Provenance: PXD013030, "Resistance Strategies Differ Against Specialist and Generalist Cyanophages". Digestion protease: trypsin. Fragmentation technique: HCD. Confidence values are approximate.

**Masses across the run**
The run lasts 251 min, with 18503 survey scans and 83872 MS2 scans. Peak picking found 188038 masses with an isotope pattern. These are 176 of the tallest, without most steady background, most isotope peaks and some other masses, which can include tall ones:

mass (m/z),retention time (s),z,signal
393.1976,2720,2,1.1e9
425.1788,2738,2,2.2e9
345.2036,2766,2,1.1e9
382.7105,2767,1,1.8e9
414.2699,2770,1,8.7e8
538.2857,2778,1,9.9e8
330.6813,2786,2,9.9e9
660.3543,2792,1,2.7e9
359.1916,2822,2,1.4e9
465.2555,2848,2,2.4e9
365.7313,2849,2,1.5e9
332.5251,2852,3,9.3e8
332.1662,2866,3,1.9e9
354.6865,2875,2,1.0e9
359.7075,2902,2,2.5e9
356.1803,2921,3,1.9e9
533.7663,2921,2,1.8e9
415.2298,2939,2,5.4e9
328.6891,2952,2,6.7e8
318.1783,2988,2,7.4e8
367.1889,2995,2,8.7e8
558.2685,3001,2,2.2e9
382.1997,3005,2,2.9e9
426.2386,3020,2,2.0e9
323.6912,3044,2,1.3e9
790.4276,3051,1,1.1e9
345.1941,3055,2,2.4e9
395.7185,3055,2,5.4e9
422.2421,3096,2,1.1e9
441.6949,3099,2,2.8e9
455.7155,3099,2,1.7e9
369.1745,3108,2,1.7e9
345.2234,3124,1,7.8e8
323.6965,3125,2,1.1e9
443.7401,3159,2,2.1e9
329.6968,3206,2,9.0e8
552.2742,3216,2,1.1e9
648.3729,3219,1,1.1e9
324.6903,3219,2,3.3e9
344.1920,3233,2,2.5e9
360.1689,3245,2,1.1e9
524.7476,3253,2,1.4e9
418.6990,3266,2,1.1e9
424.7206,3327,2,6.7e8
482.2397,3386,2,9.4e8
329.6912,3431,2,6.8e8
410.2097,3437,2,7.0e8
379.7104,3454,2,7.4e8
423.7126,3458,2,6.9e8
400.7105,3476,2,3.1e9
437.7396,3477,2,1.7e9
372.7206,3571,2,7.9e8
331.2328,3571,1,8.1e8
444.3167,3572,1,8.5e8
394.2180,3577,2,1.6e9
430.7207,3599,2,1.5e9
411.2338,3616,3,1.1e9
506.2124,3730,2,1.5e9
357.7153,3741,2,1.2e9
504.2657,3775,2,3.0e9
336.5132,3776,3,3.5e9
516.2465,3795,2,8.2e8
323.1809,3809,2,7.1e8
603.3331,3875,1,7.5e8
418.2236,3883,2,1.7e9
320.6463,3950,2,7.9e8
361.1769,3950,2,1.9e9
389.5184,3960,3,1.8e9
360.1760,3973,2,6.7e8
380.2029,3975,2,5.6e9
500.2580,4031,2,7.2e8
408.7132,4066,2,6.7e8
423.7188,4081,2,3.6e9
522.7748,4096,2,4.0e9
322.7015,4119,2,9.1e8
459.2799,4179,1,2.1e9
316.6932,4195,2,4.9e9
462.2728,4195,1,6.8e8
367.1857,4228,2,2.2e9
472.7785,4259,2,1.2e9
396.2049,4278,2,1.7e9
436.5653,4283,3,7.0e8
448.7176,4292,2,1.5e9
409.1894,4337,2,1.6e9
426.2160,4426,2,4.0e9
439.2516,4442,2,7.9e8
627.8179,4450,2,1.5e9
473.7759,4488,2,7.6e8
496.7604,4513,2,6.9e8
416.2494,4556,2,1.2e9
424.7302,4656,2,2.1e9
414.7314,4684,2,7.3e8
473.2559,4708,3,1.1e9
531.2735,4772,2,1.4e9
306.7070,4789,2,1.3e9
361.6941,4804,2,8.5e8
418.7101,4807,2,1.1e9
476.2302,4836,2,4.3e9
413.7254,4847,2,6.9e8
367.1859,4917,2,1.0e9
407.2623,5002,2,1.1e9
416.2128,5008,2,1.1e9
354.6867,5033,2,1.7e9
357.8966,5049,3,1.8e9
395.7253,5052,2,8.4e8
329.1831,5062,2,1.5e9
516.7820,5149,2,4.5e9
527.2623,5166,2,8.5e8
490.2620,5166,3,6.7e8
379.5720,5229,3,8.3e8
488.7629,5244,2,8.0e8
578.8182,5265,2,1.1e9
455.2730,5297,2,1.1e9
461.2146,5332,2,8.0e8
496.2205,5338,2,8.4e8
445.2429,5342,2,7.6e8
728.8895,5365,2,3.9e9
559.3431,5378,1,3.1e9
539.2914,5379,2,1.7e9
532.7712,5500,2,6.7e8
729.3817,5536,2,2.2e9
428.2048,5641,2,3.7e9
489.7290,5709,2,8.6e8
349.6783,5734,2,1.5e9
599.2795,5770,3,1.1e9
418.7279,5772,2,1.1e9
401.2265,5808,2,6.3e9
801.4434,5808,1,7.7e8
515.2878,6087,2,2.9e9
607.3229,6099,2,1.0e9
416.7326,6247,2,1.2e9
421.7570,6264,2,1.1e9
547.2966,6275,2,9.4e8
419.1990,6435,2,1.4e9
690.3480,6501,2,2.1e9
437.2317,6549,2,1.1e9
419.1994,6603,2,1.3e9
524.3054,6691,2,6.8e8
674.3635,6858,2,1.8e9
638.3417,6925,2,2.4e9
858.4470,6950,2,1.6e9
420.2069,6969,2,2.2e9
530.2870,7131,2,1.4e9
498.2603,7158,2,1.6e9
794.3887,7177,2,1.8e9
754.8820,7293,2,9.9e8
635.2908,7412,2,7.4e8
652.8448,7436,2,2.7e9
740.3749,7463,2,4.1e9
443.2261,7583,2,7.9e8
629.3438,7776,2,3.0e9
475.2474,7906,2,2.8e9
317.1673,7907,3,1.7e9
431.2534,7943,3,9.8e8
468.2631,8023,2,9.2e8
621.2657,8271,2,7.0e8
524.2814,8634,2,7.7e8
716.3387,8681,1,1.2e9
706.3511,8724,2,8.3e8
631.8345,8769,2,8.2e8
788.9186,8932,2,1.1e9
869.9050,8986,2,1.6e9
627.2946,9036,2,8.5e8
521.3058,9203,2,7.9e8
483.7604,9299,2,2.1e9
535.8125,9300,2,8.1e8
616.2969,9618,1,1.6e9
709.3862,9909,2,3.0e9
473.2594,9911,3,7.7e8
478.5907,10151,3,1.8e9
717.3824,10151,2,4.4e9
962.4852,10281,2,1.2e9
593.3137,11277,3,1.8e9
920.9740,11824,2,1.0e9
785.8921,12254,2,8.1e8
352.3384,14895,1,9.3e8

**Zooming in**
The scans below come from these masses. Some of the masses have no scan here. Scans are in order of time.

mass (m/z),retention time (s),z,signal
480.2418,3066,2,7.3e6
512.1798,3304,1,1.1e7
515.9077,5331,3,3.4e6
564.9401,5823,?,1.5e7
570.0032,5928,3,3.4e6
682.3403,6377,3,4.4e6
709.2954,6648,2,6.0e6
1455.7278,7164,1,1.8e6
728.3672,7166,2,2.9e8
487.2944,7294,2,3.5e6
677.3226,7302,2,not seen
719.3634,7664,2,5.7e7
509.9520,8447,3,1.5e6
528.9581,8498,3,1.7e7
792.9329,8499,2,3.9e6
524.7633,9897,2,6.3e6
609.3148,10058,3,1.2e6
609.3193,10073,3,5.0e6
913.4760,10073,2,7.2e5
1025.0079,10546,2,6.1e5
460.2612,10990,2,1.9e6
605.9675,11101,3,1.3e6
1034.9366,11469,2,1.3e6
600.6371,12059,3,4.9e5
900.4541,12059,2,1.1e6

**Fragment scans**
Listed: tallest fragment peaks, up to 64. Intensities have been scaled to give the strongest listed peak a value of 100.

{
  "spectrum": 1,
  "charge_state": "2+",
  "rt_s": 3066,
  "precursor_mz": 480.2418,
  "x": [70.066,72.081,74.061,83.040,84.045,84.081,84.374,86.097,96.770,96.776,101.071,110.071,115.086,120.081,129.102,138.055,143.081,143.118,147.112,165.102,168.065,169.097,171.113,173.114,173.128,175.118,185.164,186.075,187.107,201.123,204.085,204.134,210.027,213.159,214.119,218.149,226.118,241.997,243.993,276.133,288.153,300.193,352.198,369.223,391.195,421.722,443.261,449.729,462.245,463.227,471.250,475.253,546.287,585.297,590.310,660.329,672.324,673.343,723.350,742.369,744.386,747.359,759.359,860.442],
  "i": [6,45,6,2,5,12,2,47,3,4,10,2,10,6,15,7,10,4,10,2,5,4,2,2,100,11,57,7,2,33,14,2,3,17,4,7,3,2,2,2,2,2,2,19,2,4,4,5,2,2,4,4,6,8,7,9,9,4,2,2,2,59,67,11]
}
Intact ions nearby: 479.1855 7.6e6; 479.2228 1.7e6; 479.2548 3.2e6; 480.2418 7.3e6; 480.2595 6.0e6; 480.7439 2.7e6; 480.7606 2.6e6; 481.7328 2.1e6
Peptide call: TVSSSEPPR
Conf.: 99%
Explained peaks: 173.128 (a2), 759.359 (y7), 72.081 (imm(V)), 201.123 (b2), 369.223 (y3), 175.118 (y1), 672.324 (y6), 585.297 (y5), 74.061 (a1), 70.066 (imm(P)), 84.045 (imm(E-H2O)), 169.097 (int(VS-H2O)), 352.198 (y3-NH3), 187.107 (int(VS)), 288.153 (b3)

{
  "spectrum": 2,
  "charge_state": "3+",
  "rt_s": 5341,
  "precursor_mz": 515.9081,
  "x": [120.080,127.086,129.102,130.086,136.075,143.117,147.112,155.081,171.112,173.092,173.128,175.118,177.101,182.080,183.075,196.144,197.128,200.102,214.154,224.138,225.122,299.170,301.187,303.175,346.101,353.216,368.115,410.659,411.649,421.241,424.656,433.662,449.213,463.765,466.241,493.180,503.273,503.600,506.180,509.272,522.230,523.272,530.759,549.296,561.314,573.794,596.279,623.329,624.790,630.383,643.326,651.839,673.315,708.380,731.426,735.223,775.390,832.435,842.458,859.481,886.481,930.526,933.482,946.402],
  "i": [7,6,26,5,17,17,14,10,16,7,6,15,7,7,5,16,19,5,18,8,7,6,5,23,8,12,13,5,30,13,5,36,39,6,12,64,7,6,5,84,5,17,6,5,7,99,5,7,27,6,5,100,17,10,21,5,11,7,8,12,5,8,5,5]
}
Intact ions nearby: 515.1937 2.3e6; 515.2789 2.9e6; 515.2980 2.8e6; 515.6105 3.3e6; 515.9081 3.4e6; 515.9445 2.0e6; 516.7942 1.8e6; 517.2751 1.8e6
Peptide call: EAPGMEPYRPDQR
Conf.: 90%
Explained peaks: 449.213 (y11+++), 624.790 (y10++), 303.175 (y2), 673.315 (y11++), 136.075 (imm(Y)), 175.118 (y1), 466.241 (y7++), 173.092 (a2), 530.759 (y8++), 183.075 (b2-H2O), 596.279 (y9++)

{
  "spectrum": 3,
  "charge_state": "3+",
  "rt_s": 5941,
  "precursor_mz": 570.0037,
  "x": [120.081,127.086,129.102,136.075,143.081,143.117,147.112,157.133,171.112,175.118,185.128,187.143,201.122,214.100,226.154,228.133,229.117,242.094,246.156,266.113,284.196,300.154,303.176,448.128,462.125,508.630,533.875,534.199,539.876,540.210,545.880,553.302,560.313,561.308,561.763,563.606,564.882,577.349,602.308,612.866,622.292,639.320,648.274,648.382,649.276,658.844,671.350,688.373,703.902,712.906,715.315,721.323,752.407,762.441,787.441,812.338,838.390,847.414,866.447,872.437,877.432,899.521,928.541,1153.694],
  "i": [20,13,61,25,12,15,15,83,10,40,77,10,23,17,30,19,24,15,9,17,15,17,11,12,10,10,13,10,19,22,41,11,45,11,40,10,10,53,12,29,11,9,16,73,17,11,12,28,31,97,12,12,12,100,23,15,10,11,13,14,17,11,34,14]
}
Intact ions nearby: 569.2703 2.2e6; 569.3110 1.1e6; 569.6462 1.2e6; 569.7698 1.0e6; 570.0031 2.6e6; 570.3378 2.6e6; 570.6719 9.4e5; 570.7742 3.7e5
Peptide call: ALVEAAPKPIK(cam)EGISK
Conf.: 30%
Not ruled out: ALVEAAPKPIKE(cam)GISK - 5%
The site of the modification is ambiguous.
Explained peaks for the first candidate: 762.441 (y14++), 712.906 (y13++), 157.133 (a2), 185.128 (b2), 648.382 (y12++), 129.102 (y1-H2O), 577.349 (y10++), 928.541 (y8), 703.902 (y13-H2O++), 226.154 (int(PK)), 612.866 (y11++), 229.117 (int(VE)), 201.122 (int(IS)), 300.154 (int(VEA)), 143.117 (int(GI-CO)), 147.112 (y1), 284.196 (b3), 1153.694 (y10), 143.081 (int(AA)), 508.630 (y14+++), 171.112 (int(GI))

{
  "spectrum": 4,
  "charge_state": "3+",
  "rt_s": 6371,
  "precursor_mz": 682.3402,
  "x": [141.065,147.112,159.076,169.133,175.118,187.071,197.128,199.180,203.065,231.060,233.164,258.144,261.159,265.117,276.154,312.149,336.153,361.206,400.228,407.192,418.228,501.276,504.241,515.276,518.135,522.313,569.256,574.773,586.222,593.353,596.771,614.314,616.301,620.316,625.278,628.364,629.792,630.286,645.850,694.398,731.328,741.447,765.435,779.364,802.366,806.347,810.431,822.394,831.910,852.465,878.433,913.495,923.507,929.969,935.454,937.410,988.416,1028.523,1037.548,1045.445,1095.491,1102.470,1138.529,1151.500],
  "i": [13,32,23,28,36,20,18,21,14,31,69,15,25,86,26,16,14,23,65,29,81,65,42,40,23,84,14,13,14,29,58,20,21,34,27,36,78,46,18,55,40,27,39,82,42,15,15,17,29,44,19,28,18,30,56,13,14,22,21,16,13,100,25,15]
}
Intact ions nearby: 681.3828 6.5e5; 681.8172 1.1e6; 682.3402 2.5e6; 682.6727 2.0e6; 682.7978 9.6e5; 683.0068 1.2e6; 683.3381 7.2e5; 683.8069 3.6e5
Peptide call: GEPVDEQGPVNASATAPIHR
Conf.: 99%
Explained peaks: 522.313 (y4), 418.228 (y8-NH3++), 694.398 (y6), 852.465 (y8), 765.435 (y7), 175.118 (y1), 620.316 (y18+++), 929.969 (y18++), 831.910 (y16++), 593.353 (y5), 159.076 (a2), 1037.548 (y10), 187.071 (b2), 923.507 (y9), 645.850 (y13++), 569.256 (int(PVDEQ))

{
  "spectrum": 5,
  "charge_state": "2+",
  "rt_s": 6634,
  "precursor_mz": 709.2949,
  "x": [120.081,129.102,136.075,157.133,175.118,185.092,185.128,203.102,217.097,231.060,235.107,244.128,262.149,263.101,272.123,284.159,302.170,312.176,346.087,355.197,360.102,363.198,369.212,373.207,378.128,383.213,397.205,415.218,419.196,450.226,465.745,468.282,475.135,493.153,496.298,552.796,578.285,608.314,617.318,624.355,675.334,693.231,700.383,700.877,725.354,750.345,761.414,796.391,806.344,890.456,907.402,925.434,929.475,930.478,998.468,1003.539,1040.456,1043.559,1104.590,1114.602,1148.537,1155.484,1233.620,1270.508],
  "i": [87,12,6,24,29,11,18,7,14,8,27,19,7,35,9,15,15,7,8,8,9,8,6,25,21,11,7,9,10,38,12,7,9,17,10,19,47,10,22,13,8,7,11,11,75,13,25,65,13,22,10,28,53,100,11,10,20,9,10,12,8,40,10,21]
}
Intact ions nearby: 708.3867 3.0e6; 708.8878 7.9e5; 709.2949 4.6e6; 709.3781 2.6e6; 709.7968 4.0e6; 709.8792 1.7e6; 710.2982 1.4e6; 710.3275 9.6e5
Peptide call: FDDDEAFQSTSR
Conf.: 99%
Explained peaks: 120.081 (imm(F)), 725.354 (y6), 796.391 (y7), 578.285 (y5), 1155.484 (y10), 450.226 (y4), 263.101 (b2), 175.118 (y1), 925.434 (y8), 235.107 (a2), 1270.508 (y11), 378.128 (b3), 1040.456 (y9), 493.153 (b4), 360.102 (int(DDE)), 231.060 (int(DD)), 363.198 (y3), 346.087 (int(DDD)), 262.149 (y2), 693.231 (b6)

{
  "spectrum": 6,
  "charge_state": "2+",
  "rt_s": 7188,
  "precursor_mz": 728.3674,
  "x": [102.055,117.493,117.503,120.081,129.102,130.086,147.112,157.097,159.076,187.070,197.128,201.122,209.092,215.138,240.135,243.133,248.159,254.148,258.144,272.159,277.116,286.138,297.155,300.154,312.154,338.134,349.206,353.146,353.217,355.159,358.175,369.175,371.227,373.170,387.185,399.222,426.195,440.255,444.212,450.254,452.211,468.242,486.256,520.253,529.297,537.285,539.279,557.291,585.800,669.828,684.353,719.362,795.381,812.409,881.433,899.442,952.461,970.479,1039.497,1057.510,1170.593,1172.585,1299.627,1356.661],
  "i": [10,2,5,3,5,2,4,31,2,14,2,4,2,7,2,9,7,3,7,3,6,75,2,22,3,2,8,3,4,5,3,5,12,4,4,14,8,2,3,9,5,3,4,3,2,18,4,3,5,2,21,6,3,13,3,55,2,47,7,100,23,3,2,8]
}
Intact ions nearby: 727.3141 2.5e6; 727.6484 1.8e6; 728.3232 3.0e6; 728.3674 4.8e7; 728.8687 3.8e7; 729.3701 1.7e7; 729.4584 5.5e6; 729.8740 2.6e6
Peptide call: VGELSASQFSTTTK
Conf.: 99%
Explained peaks: 1057.510 (y10), 286.138 (b3), 899.442 (y8), 970.479 (y9), 157.097 (b2), 1170.593 (y11), 300.154 (int(GEL)), 684.353 (y6), 537.285 (y5), 187.070 (int(GE)), 399.222 (b4), 812.409 (y7), 371.227 (a4), 102.055 (imm(E)), 243.133 (int(EL)), 450.254 (y4), 349.206 (y3), 1356.661 (y13), 215.138 (int(EL-CO)), 1039.497 (y10-H2O), 248.159 (y2), 258.144 (a3), 719.362 (precursor-H2O++), 129.102 (a2), 585.800 (y11++), 486.256 (b5), 147.112 (y1), 539.279 (b6-H2O), 201.122 (int(LS)), 387.185 (int(GELS)), 795.381 (y7-NH3), 272.159 (int(LSA)), 254.148 (int(LSA-H2O)), 468.242 (b5-H2O), 557.291 (b6), 120.081 (imm(F)), 881.433 (y8-H2O), 1299.627 (y12), 669.828 (y13-H2O++), 130.086 (y1-NH3), 529.297 (a6), 159.076 (int(SA)), 952.461 (y9-H2O)

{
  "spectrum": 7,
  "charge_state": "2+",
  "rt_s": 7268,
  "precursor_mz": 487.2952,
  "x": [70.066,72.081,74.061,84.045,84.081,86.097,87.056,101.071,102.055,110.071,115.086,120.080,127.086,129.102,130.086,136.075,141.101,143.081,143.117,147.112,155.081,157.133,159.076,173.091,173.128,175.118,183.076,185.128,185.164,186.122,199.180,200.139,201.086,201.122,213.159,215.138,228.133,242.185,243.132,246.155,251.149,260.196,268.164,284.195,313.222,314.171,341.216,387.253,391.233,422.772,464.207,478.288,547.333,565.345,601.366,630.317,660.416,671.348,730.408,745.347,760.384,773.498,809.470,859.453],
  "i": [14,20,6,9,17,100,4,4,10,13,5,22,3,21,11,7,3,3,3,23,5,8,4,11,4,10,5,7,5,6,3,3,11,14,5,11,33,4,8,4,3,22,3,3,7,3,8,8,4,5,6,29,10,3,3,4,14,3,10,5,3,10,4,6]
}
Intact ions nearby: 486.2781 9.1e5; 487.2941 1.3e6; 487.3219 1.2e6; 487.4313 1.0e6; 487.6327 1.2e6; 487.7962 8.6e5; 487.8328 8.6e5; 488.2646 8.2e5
Peptide call: EAIIRPFK
Conf.: 99%
Explained peaks: 86.097 (imm(L/I)), 478.288 (precursor-H2O++), 147.112 (y1), 120.080 (imm(F)), 129.102 (y1-H2O), 84.081 (imm(K-NH3)), 660.416 (y5), 70.066 (imm(P)), 201.086 (b2), 173.091 (a2), 130.086 (y1-NH3), 547.333 (y4), 773.498 (y6), 102.055 (a1), 84.045 (imm(E-H2O)), 387.253 (y6++), 157.133 (int(AI-CO)), 185.128 (int(AI)), 183.076 (b2-H2O), 422.772 (y7++), 391.233 (y3), 809.470 (b7-H2O), 565.345 (b5-H2O), 314.171 (b3)

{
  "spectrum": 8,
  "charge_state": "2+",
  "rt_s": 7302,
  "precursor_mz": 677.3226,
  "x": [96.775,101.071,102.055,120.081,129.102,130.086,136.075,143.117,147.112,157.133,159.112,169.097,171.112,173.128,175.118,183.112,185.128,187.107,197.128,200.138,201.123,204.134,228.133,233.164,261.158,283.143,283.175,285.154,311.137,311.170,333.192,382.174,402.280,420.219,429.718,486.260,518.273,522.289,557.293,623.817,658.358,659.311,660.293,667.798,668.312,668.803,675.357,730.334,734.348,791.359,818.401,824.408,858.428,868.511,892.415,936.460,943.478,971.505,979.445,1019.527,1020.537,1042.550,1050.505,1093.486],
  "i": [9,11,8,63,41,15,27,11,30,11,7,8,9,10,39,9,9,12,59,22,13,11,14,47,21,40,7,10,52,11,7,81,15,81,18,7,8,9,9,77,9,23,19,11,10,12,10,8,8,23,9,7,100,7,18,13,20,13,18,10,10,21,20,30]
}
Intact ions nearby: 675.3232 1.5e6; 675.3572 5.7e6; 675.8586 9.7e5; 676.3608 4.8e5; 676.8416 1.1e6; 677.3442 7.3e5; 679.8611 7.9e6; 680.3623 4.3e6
Peptide call: LFNSTGSEGQWK
Conf.: 99%
Explained peaks: 120.081 (imm(F)), 233.164 (a2), 129.102 (y1-H2O), 1093.486 (y10), 147.112 (y1), 791.359 (y7), 261.158 (b2), 892.415 (y8), 979.445 (y9), 130.086 (y1-NH3), 668.803 (precursor-NH3++), 101.071 (imm(Q)), 668.312 (precursor-H2O++), 734.348 (y6), 102.055 (imm(E)), 518.273 (y4), 333.192 (y2)
Likely co-fragmented peptide: FYALPEDDVRK, charge 2, m/z 676.85; its peaks: 311.137 (b2), 382.174 (b3), 402.280 (y3), 858.428 (y7), 1042.550 (y9)

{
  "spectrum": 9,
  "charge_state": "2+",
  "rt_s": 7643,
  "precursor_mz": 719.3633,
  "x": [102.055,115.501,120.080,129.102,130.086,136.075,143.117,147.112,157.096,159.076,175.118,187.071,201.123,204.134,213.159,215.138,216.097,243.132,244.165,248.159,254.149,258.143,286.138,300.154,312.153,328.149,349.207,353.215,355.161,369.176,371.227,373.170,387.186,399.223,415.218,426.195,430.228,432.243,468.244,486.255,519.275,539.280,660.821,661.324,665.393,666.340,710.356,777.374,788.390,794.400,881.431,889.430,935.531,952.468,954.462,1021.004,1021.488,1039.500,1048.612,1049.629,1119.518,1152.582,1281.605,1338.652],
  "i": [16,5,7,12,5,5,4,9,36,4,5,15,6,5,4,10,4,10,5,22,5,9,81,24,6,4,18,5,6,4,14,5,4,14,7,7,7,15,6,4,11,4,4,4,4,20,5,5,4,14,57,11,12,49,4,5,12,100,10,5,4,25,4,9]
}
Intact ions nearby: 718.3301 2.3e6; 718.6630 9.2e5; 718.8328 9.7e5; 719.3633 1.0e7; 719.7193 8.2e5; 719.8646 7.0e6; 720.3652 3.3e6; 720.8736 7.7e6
Compared with scan 6, the neutral mass is about 18.01 Da lighter. Recurring here: scan 6's b2, b3, b4, b5, y1, y2 and y3. Moved by the same mass: scan 6's y4 to 432.243, y5 to 519.275, y6 to 666.340, y7 to 794.400, y8 to 881.431.
Peptide call: VGELSASQFST(-h2o)TTK
Conf.: 85%
Explained peaks: 1039.500 (y10), 286.138 (b3), 881.431 (y8), 952.468 (y9), 157.096 (b2), 1152.582 (y11), 300.154 (int(GEL)), 248.159 (y2), 666.340 (y6), 349.207 (y3), 102.055 (imm(E)), 187.071 (int(GE)), 432.243 (y4), 371.227 (a4), 399.223 (b4), 794.400 (y7), 129.102 (a2), 1021.488 (y10-H2O), 519.275 (y5), 215.138 (int(EL-CO)), 243.132 (int(EL)), 1338.652 (y13), 147.112 (y1), 258.143 (a3), 120.080 (imm(F)), 415.218 (y4-NH3), 468.244 (b5-H2O), 201.123 (int(LS)), 777.374 (y7-NH3), 130.086 (y1-NH3), 710.356 (precursor-H2O++), 373.170 (int(ST(-h2o)TT)), 216.097 (int(SQ)), 486.255 (b5), 661.324 (y13-H2O++ 13C), 539.280 (b6-H2O), 660.821 (y13-H2O++), 159.076 (int(SA)), 387.186 (int(GELS))

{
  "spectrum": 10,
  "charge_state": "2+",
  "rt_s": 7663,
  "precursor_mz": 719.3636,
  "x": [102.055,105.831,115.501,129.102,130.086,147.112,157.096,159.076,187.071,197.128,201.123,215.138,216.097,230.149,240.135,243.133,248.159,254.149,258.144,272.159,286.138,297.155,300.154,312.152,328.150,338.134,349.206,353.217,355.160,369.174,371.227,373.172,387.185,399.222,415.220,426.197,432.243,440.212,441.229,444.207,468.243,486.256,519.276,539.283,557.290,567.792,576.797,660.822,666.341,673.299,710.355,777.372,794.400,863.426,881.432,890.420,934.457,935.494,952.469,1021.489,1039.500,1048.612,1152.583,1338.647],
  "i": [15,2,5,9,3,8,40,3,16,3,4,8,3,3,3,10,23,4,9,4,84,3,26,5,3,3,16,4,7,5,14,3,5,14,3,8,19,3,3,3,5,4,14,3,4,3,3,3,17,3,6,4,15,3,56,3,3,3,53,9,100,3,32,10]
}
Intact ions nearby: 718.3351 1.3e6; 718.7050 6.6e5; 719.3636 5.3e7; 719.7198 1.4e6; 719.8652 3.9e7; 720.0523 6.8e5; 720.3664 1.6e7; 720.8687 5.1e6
The same precursor as scan 9 and at about the same time. Recurring here: that scan's y5, y6, y7, y8, y9, y10, y11 and y13.
Peptide call: VGELSASQFST(-h2o)TTK
Conf.: 80%
Explained peaks: 1039.500 (y10), 286.138 (b3), 881.432 (y8), 952.469 (y9), 157.096 (b2), 1152.583 (y11), 300.154 (int(GEL)), 248.159 (y2), 432.243 (y4), 666.341 (y6), 187.071 (int(GE)), 349.206 (y3), 102.055 (imm(E)), 794.400 (y7), 371.227 (a4), 399.222 (b4), 519.276 (y5), 1338.647 (y13), 243.133 (int(EL)), 258.144 (a3), 129.102 (a2), 1021.489 (y10-H2O), 147.112 (y1), 215.138 (int(EL-CO)), 710.355 (precursor-H2O++), 468.243 (b5-H2O), 387.185 (int(GELS)), 201.123 (int(LS)), 486.256 (b5), 254.149 (int(LSA-H2O)), 272.159 (int(LSA)), 777.372 (y7-NH3), 557.290 (b6), 130.086 (y1-NH3), 415.220 (y4-NH3), 373.172 (int(ST(-h2o)TT)), 567.792 (y11-H2O++), 539.283 (b6-H2O), 159.076 (int(SA)), 660.822 (y13-H2O++), 863.426 (y8-H2O), 934.457 (y9-H2O), 216.097 (int(SQ)), 230.149 (y2-H2O), 576.797 (y11++)

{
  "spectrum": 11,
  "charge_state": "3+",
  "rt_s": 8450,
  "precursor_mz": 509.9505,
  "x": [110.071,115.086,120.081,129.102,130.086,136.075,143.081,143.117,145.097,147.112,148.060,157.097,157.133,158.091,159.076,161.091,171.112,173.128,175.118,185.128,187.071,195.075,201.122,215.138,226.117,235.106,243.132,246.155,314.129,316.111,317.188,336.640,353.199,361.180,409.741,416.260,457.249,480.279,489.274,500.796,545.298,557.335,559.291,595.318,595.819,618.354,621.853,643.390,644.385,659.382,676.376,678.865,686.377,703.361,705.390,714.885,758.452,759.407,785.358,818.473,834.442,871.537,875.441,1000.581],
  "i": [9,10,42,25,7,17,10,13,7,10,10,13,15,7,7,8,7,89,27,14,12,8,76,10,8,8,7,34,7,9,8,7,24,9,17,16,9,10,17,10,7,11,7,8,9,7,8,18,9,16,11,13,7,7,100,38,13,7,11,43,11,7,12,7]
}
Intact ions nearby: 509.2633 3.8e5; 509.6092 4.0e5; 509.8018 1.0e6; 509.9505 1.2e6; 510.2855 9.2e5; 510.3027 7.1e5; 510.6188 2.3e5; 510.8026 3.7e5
Peptide call: VGEEIEIVGIKDAR
Conf.: 99%
Explained peaks: 714.885 (y13++), 246.155 (y2), 175.118 (y1), 129.102 (a2), 489.274 (y4), 659.382 (y6), 157.097 (b2), 758.452 (y7), 557.335 (y10++), 500.796 (y9++), 316.111 (int(GEE)), 361.180 (y3), 621.853 (y11++), 871.537 (y8), 1000.581 (y9), 158.091 (y1-NH3), 686.377 (y12++)

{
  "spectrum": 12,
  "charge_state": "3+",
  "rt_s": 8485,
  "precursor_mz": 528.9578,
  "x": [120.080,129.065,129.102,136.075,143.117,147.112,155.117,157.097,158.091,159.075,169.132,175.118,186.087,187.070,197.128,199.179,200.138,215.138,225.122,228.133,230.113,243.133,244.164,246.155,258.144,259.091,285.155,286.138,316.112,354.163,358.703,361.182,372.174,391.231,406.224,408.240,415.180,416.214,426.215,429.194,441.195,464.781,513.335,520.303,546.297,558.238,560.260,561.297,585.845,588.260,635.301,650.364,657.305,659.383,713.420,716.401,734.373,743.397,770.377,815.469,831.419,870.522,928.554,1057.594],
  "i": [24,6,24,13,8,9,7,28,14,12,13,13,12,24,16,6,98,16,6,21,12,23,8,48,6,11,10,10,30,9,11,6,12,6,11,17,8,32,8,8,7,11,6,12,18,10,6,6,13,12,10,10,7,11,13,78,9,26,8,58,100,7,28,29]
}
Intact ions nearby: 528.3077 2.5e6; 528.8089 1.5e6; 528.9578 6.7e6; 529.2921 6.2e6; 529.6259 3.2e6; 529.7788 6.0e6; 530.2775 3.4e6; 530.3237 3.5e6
Compared with scan 11, the neutral mass is about 57.02 Da heavier. The peaks in common include that scan's b2, y1, y2 and y3. Shifted by that mass: scan 11's y4 to 546.297, y6 to 716.401, y7 to 815.469, y8 to 928.554, y9 to 1057.594.
Peptide call: VGEEIEIVGIK(cam)DAR
Conf.: 90%
Explained peaks: 716.401 (y6), 815.469 (y7), 246.155 (y2), 316.112 (int(GEE)), 1057.594 (y9), 928.554 (y8), 157.097 (b2), 743.397 (y13++), 129.102 (a2), 187.070 (int(GE)), 243.133 (int(EI)), 546.297 (y4), 408.240 (y7++), 215.138 (int(EI-CO)), 158.091 (y1-NH3), 585.845 (y10++), 175.118 (y1), 372.174 (int(EEI)), 159.075 (int(GE-CO)), 358.703 (y6++), 259.091 (int(EE)), 464.781 (y8++), 659.383 (y5), 650.364 (y11++), 286.138 (b3), 354.163 (int(EEI-H2O)), 415.180 (b4), 429.194 (int(GEEI)), 657.305 (b6), 225.122 (int(EI-H2O)), 258.144 (a3), 361.182 (y3)

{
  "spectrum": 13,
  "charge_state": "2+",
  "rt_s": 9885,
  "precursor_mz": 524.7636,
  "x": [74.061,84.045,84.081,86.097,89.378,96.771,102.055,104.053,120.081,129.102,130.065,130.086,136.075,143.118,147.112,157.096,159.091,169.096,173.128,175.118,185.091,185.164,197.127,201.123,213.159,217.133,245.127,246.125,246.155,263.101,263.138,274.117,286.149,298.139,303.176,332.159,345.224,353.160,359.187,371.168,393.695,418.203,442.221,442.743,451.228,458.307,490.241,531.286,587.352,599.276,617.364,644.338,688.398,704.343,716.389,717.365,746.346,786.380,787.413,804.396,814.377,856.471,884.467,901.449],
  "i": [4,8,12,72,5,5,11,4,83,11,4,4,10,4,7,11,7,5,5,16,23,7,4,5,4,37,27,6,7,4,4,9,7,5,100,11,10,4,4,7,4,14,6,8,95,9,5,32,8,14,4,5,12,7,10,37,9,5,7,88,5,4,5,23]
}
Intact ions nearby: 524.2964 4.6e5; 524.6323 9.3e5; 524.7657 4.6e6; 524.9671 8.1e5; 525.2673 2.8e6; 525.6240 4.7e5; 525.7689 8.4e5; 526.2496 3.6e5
Peptide call: FPSWLDQR
Conf.: 99%
Explained peaks: 303.176 (y2), 451.228 (y7++), 804.396 (y6), 120.081 (imm(F)), 86.097 (imm(L/I)), 217.133 (a2), 717.365 (y5), 531.286 (y4), 245.127 (b2), 901.449 (y7), 185.091 (int(PS)), 175.118 (y1), 599.276 (int(PSWLD)), 418.203 (y3), 157.096 (int(PS-CO)), 332.159 (b3), 274.117 (int(SW)), 746.346 (b6), 84.045 (imm(Q-NH3)), 159.091 (imm(W)), 286.149 (y2-NH3), 371.168 (int(PSW)), 442.221 (y7-H2O++), 786.380 (y6-H2O), 393.695 (y6-H2O++), 353.160 (int(PSW-H2O)), 359.187 (y5++)

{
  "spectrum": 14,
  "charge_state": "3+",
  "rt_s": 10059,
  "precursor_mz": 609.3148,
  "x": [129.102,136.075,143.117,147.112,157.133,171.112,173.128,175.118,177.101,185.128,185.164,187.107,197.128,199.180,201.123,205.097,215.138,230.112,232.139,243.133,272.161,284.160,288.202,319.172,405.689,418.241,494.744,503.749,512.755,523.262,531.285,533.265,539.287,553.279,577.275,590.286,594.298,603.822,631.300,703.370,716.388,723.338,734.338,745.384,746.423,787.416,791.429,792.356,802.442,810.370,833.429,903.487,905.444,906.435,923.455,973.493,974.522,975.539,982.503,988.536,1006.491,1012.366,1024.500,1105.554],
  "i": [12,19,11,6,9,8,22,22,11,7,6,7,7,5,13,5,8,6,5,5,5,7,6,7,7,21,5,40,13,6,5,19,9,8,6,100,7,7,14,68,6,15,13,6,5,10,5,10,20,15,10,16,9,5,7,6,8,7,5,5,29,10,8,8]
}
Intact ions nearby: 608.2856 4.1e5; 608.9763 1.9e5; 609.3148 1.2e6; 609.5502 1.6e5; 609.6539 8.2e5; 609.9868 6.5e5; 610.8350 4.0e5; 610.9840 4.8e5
Peptide call: TGHNLAESLTVIGDVSGR
Conf.: 99%
Explained peaks: 590.286 (y6), 703.370 (y7), 503.749 (b10-H2O++), 1006.491 (b10-H2O), 173.128 (int(SL-CO)), 175.118 (y1), 418.241 (y4), 802.442 (y8), 533.265 (y5), 903.487 (y9), 723.338 (b7), 810.370 (b8), 201.123 (int(SL)), 512.755 (b10++), 143.117 (int(IG-CO)), 792.356 (b8-H2O), 157.133 (int(LA-CO)), 905.444 (b9-H2O), 553.279 (b11-H2O++), 215.138 (int(LT)), 1105.554 (b11-H2O), 171.112 (int(IG)), 1024.500 (b10), 197.128 (int(LT-H2O)), 594.298 (b6), 923.455 (b9), 319.172 (y3), 187.107 (int(VS)), 185.128 (int(LA)), 405.689 (b8++), 577.275 (b6-NH3), 523.262 (b5), 745.384 (b15-H2O++), 232.139 (y2), 906.435 (b9-NH3)

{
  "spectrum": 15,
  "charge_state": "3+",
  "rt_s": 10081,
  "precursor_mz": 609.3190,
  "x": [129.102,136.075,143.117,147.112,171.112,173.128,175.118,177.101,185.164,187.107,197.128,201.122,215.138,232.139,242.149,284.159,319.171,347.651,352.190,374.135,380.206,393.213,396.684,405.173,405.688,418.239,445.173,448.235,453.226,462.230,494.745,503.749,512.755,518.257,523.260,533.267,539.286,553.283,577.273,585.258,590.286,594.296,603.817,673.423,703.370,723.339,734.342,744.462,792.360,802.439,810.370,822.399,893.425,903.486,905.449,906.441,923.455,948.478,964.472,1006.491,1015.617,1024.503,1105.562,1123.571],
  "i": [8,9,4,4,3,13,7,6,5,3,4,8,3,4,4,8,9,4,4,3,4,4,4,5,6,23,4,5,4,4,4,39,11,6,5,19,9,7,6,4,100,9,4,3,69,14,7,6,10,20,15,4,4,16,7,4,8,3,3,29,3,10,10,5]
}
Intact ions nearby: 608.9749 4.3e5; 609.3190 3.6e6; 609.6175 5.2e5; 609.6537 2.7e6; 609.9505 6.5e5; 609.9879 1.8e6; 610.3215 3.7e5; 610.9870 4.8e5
The same precursor as scan 14 and at about the same time. Shared peaks include that scan's y2, y3, y4, y5, y6, y7, y8 and y9.
Peptide call: TGHNLAESLTVIGDVSGR
Conf.: 99%
Explained peaks: 590.286 (y6), 703.370 (y7), 503.749 (b10-H2O++), 1006.491 (b10-H2O), 418.239 (y4), 802.439 (y8), 533.267 (y5), 903.486 (y9), 810.370 (b8), 723.339 (b7), 173.128 (int(SL-CO)), 512.755 (b10++), 1105.562 (b11-H2O), 1024.503 (b10), 792.360 (b8-H2O), 594.296 (b6), 319.171 (y3), 201.122 (int(SL)), 923.455 (b9), 905.449 (b9-H2O), 553.283 (b11-H2O++), 175.118 (y1), 405.688 (b8++), 577.273 (b6-NH3), 523.260 (b5), 1123.571 (b11), 197.128 (int(LT-H2O)), 453.226 (b9-H2O++), 232.139 (y2), 143.117 (int(IG-CO)), 352.190 (y7++), 396.684 (b8-H2O++), 393.213 (y8-NH3++), 462.230 (b9++), 187.107 (int(VS)), 215.138 (int(LT)), 171.112 (int(IG))

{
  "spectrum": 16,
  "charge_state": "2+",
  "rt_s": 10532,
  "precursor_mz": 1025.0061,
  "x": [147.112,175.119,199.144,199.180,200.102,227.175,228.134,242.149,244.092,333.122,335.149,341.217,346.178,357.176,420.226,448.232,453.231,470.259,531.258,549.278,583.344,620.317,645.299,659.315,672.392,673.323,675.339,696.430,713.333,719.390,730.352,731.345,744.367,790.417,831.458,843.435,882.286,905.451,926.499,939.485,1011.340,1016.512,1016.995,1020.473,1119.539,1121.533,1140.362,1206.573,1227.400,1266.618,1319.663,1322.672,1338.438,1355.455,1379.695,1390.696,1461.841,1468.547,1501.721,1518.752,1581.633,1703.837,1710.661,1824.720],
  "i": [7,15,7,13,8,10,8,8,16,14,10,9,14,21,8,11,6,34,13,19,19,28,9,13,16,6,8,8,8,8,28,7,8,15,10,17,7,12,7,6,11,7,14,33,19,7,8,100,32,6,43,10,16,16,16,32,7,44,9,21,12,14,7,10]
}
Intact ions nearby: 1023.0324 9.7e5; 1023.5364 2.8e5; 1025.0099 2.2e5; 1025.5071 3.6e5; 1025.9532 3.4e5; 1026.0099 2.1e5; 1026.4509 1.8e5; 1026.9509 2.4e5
Peptide call: VVM(ox)GQQAISVDDAVATLC(cam)R
Conf.: 99%
Explained peaks: 1206.573 (y11), 1319.663 (y12), 1020.473 (y9), 1390.696 (y13), 620.317 (y5), 730.352 (b7), 357.176 (int(DAVA)), 1518.752 (y14), 549.278 (y4), 1119.539 (y10), 843.435 (b8), 175.119 (y1), 790.417 (y7), 333.122 (int(M(ox)GQ)), 1703.837 (y16), 346.178 (b3), 531.258 (b5), 659.315 (b6), 905.451 (y8), 448.232 (y3), 335.149 (y2), 1501.721 (y14-NH3), 713.333 (b7-NH3), 719.390 (y6), 242.149 (int(AVA)), 200.102 (int(QA)), 199.144 (b2)

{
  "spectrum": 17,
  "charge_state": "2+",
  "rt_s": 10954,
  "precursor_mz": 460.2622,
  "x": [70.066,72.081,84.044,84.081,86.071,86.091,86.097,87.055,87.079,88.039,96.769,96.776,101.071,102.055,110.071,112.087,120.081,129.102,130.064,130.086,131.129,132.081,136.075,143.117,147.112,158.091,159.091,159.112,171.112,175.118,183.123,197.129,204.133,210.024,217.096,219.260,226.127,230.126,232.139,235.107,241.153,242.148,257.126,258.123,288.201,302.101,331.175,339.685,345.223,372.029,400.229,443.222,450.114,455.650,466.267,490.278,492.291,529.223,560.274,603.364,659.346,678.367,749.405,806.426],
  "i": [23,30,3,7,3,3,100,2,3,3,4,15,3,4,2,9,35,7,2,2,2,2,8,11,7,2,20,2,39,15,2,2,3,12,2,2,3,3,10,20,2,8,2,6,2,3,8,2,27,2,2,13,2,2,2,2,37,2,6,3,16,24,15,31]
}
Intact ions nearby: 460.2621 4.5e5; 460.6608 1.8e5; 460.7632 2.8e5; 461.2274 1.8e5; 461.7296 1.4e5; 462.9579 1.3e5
Peptide call: LGAWFLGR
Conf.: 99%
Explained peaks: 86.097 (imm(L/I)), 171.112 (b2), 492.291 (y4), 120.081 (imm(F)), 806.426 (y7), 345.223 (y3), 678.367 (y5), 159.091 (imm(W)), 749.405 (y6), 175.118 (y1), 143.117 (a2), 232.139 (y2), 112.087 (imm(R-NH3)), 242.148 (b3), 331.175 (y5-NH3++), 258.123 (int(AW)), 230.126 (int(AW-CO)), 339.685 (y5++), 158.091 (y1-NH3)

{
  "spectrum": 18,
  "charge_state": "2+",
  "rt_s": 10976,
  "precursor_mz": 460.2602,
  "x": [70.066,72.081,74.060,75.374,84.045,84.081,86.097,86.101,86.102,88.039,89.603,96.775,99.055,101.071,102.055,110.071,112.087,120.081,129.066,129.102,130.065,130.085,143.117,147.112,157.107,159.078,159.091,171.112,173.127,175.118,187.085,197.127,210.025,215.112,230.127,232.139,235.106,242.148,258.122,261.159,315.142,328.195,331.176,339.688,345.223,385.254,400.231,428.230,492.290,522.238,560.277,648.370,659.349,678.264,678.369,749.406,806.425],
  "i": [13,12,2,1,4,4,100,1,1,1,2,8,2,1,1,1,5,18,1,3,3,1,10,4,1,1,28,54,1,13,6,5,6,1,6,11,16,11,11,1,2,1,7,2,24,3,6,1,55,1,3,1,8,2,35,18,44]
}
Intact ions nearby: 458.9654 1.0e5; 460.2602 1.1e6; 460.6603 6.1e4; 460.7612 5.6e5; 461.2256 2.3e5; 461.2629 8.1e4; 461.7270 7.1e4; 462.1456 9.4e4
The same precursor as scan 17 and at about the same time. The peaks in common include that scan's y1, y2, y3, y4, y5, y5++, y6 and y7.
Peptide call: LGAWFLGR
Conf.: 99%
Explained peaks: 86.097 (imm(L/I)), 492.290 (y4), 171.112 (b2), 806.425 (y7), 678.369 (y5), 159.091 (imm(W)), 345.223 (y3), 749.406 (y6), 120.081 (imm(F)), 175.118 (y1), 258.122 (int(AW)), 232.139 (y2), 242.148 (b3), 143.117 (a2), 331.176 (y5-NH3++), 400.231 (a4), 230.127 (int(AW-CO)), 112.087 (imm(R-NH3)), 339.688 (y5++), 315.142 (int(GAW)), 328.195 (y3-NH3), 215.112 (y2-NH3), 428.230 (b4), 157.107 (y1-H2O), 129.066 (int(GA)), 101.071 (int(GA-CO)), 261.159 (int(FL))

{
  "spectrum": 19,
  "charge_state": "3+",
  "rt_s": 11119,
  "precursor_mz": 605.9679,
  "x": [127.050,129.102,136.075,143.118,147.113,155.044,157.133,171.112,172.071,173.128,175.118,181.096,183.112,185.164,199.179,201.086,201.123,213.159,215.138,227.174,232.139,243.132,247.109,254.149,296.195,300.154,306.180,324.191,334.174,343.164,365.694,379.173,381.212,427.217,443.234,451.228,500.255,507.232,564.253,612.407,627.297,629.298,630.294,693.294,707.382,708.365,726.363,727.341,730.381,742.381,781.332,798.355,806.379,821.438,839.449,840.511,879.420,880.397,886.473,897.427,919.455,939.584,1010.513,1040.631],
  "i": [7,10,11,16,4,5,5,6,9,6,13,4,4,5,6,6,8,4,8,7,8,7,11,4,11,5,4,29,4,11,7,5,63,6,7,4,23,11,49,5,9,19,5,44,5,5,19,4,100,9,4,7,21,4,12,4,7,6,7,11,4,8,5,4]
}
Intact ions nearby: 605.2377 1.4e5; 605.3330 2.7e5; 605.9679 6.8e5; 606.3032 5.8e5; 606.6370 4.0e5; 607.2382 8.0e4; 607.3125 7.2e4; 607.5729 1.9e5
Peptide call: GNPTVEAEVLLEGGAM(ox)GR
Conf.: 99%
Explained peaks: 564.253 (y6), 693.294 (y7), 500.255 (y6-CH4SO), 806.379 (y8), 629.298 (y7-CH4SO), 175.118 (y1), 507.232 (y5), 897.427 (b9), 627.297 (int(PTVEAE)), 172.071 (b2), 742.381 (y8-CH4SO), 232.139 (y2), 798.355 (b8), 879.420 (b9-H2O), 443.234 (y5-CH4SO), 427.217 (int(PTVE)), 880.397 (b9-NH3), 1010.513 (b10), 155.044 (b2-NH3), 300.154 (int(VEA)), 379.173 (y3), 919.455 (y9), 781.332 (b8-NH3), 451.228 (b5-H2O)

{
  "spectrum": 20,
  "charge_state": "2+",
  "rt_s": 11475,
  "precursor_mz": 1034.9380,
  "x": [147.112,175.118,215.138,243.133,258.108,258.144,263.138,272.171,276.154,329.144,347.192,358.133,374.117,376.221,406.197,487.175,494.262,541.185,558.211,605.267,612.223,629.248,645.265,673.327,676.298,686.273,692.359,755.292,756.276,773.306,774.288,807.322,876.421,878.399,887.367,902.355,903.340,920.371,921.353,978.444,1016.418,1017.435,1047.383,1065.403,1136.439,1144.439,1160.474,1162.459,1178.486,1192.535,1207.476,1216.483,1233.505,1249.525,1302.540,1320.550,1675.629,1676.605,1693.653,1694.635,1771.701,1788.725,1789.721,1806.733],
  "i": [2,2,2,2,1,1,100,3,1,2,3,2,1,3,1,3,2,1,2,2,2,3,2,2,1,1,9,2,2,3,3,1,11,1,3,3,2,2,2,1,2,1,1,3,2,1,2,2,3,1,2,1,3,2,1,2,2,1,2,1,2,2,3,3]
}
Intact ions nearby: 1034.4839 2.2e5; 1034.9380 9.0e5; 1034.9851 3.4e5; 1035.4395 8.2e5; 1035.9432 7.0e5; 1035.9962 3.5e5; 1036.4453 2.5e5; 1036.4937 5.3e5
Peptide call: DNQEAAGSFGGQASDEEIPF
Conf.: 99%
Explained peaks: 263.138 (y2), 1233.505 (b13), 629.248 (b6), 1806.733 (b18), 1789.721 (b18-NH3), 487.175 (b4), 773.306 (b8), 902.355 (b9-H2O), 376.221 (y3), 1320.550 (b14), 1693.653 (b17), 756.276 (b8-NH3), 1162.459 (b12), 1788.725 (b18-H2O), 558.211 (b5), 243.133 (int(EI)), 920.371 (b9), 358.133 (b3), 903.340 (b9-NH3), 1016.418 (b11-H2O), 612.223 (b6-NH3), 755.292 (b8-H2O), 215.138 (int(EI-CO)), 329.144 (int(QEA)), 1675.629 (b17-H2O), 686.273 (b7), 374.117 (int(DEE)), 1676.605 (b17-NH3), 541.185 (b5-NH3), 1216.483 (b13-NH3), 258.108 (int(QE)), 1302.540 (b14-H2O), 1017.435 (y9-H2O)

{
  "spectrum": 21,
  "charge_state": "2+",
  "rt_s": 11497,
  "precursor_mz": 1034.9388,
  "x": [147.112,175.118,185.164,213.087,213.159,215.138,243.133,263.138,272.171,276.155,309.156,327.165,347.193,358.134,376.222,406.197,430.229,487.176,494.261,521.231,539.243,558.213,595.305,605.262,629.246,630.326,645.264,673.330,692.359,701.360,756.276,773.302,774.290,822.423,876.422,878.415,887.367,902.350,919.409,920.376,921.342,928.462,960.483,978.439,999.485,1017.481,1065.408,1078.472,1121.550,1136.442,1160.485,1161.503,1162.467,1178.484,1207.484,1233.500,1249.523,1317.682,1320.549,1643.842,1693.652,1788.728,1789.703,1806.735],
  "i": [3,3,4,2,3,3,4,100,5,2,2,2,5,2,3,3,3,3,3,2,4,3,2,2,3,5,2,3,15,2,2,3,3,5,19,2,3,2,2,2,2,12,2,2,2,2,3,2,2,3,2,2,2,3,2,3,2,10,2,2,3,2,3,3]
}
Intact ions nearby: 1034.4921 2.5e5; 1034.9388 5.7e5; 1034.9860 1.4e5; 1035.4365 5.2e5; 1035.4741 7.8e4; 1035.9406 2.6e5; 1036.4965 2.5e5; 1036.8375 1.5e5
The same precursor as scan 20 and at about the same time. The peaks in common include that scan's b9, b12, b13, b14, b17, b18, y2 and y3.
Peptide call: DNQEAAGSFGGQASDEEIPF
Conf.: 99%
Explained peaks: 263.138 (y2), 243.133 (int(EI)), 376.222 (y3), 1789.703 (b18-NH3), 1233.500 (b13), 629.246 (b6), 773.302 (b8), 558.213 (b5), 1806.735 (b18), 1693.652 (b17), 215.138 (int(EI-CO)), 487.176 (b4), 1162.467 (b12), 1788.728 (b18-H2O), 920.376 (b9), 756.276 (b8-NH3), 1320.549 (b14), 358.134 (b3)
Likely co-fragmented peptide: VIPDPTQPVYSAVAPWAEK, charge 2, m/z 1034.54; its peaks: 147.112 (y1), 213.159 (b2), 276.155 (y2), 347.193 (y3), 630.326 (y5), 701.360 (y6), 1121.550 (y10), 1317.682 (y12), 1643.842 (y15)

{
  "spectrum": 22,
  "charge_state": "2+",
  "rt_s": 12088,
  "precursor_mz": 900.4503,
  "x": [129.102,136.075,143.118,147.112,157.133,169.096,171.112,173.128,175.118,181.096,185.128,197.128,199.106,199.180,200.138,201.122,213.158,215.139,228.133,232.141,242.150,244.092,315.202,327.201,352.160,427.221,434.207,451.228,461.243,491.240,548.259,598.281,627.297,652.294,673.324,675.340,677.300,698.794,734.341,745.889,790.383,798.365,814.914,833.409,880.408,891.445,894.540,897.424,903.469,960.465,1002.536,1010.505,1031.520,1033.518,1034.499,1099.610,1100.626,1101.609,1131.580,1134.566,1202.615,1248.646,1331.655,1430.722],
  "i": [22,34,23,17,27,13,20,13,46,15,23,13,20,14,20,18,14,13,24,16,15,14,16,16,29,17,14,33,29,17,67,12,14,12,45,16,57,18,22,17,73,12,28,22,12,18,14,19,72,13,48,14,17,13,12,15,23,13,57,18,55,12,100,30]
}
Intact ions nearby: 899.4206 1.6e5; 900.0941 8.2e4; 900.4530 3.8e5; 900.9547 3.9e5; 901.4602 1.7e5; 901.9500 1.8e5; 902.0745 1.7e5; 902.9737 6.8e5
Against scan 19, the neutral mass is about 16.00 Da lighter. The peaks in common include scan 19's b8, b9, b10, y1 and y2. Shifted by that mass: scan 19's y5 to 491.240, y6 to 548.259, y7 to 677.300, y8 to 790.383, y9 to 903.469.
Peptide call: GNPTVEAEVLLEGGAMGR
Conf.: 99%
Explained peaks: 1331.655 (y13), 790.383 (y8), 903.469 (y9), 548.259 (y6), 677.300 (y7), 1131.580 (y11), 1202.615 (y12), 1002.536 (y10), 175.118 (y1), 451.228 (b5-H2O), 1430.722 (y14), 352.160 (b4-H2O), 814.914 (y16++), 199.106 (int(PT)), 171.112 (int(PT-CO)), 897.424 (b9), 891.445 (precursor-H2O++), 201.122 (int(TV)), 491.240 (y5), 232.141 (y2), 181.096 (int(PT-H2O)), 244.092 (int(EGG)), 213.158 (int(VL)), 627.297 (int(PTVEAE)), 1010.505 (b10), 173.128 (int(TV-CO)), 598.281 (b6), 798.365 (b8), 880.408 (b9-NH3), 652.294 (b7-NH3)

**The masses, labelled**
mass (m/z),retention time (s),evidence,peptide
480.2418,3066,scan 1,TVSSSEPPR
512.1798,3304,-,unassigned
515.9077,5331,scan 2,EAPGMEPYRPDQR
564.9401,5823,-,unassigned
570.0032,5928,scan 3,ALVEAAPKPIK(cam)EGISK (only a guess)
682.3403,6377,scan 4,GEPVDEQGPVNASATAPIHR
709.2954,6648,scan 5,FDDDEAFQSTSR
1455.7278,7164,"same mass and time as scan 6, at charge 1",VGELSASQFSTTTK
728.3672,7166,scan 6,VGELSASQFSTTTK
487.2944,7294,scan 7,EAIIRPFK
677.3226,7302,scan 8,LFNSTGSEGQWK
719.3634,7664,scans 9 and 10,VGELSASQFST(-h2o)TTK
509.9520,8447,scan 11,VGEEIEIVGIKDAR
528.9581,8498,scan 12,VGEEIEIVGIK(cam)DAR
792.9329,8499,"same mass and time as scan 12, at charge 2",VGEEIEIVGIK(cam)DAR
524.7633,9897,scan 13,FPSWLDQR
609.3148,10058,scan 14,TGHNLAESLTVIGDVSGR
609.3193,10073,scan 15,TGHNLAESLTVIGDVSGR
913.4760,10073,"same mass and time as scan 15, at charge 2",TGHNLAESLTVIGDVSGR
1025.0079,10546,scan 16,VVM(ox)GQQAISVDDAVATLC(cam)R
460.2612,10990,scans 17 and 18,LGAWFLGR
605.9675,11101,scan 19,GNPTVEAEVLLEGGAM(ox)GR
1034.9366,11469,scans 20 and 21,DNQEAAGSFGGQASDEEIPF
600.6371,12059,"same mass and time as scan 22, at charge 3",GNPTVEAEVLLEGGAMGR
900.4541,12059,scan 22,GNPTVEAEVLLEGGAMGR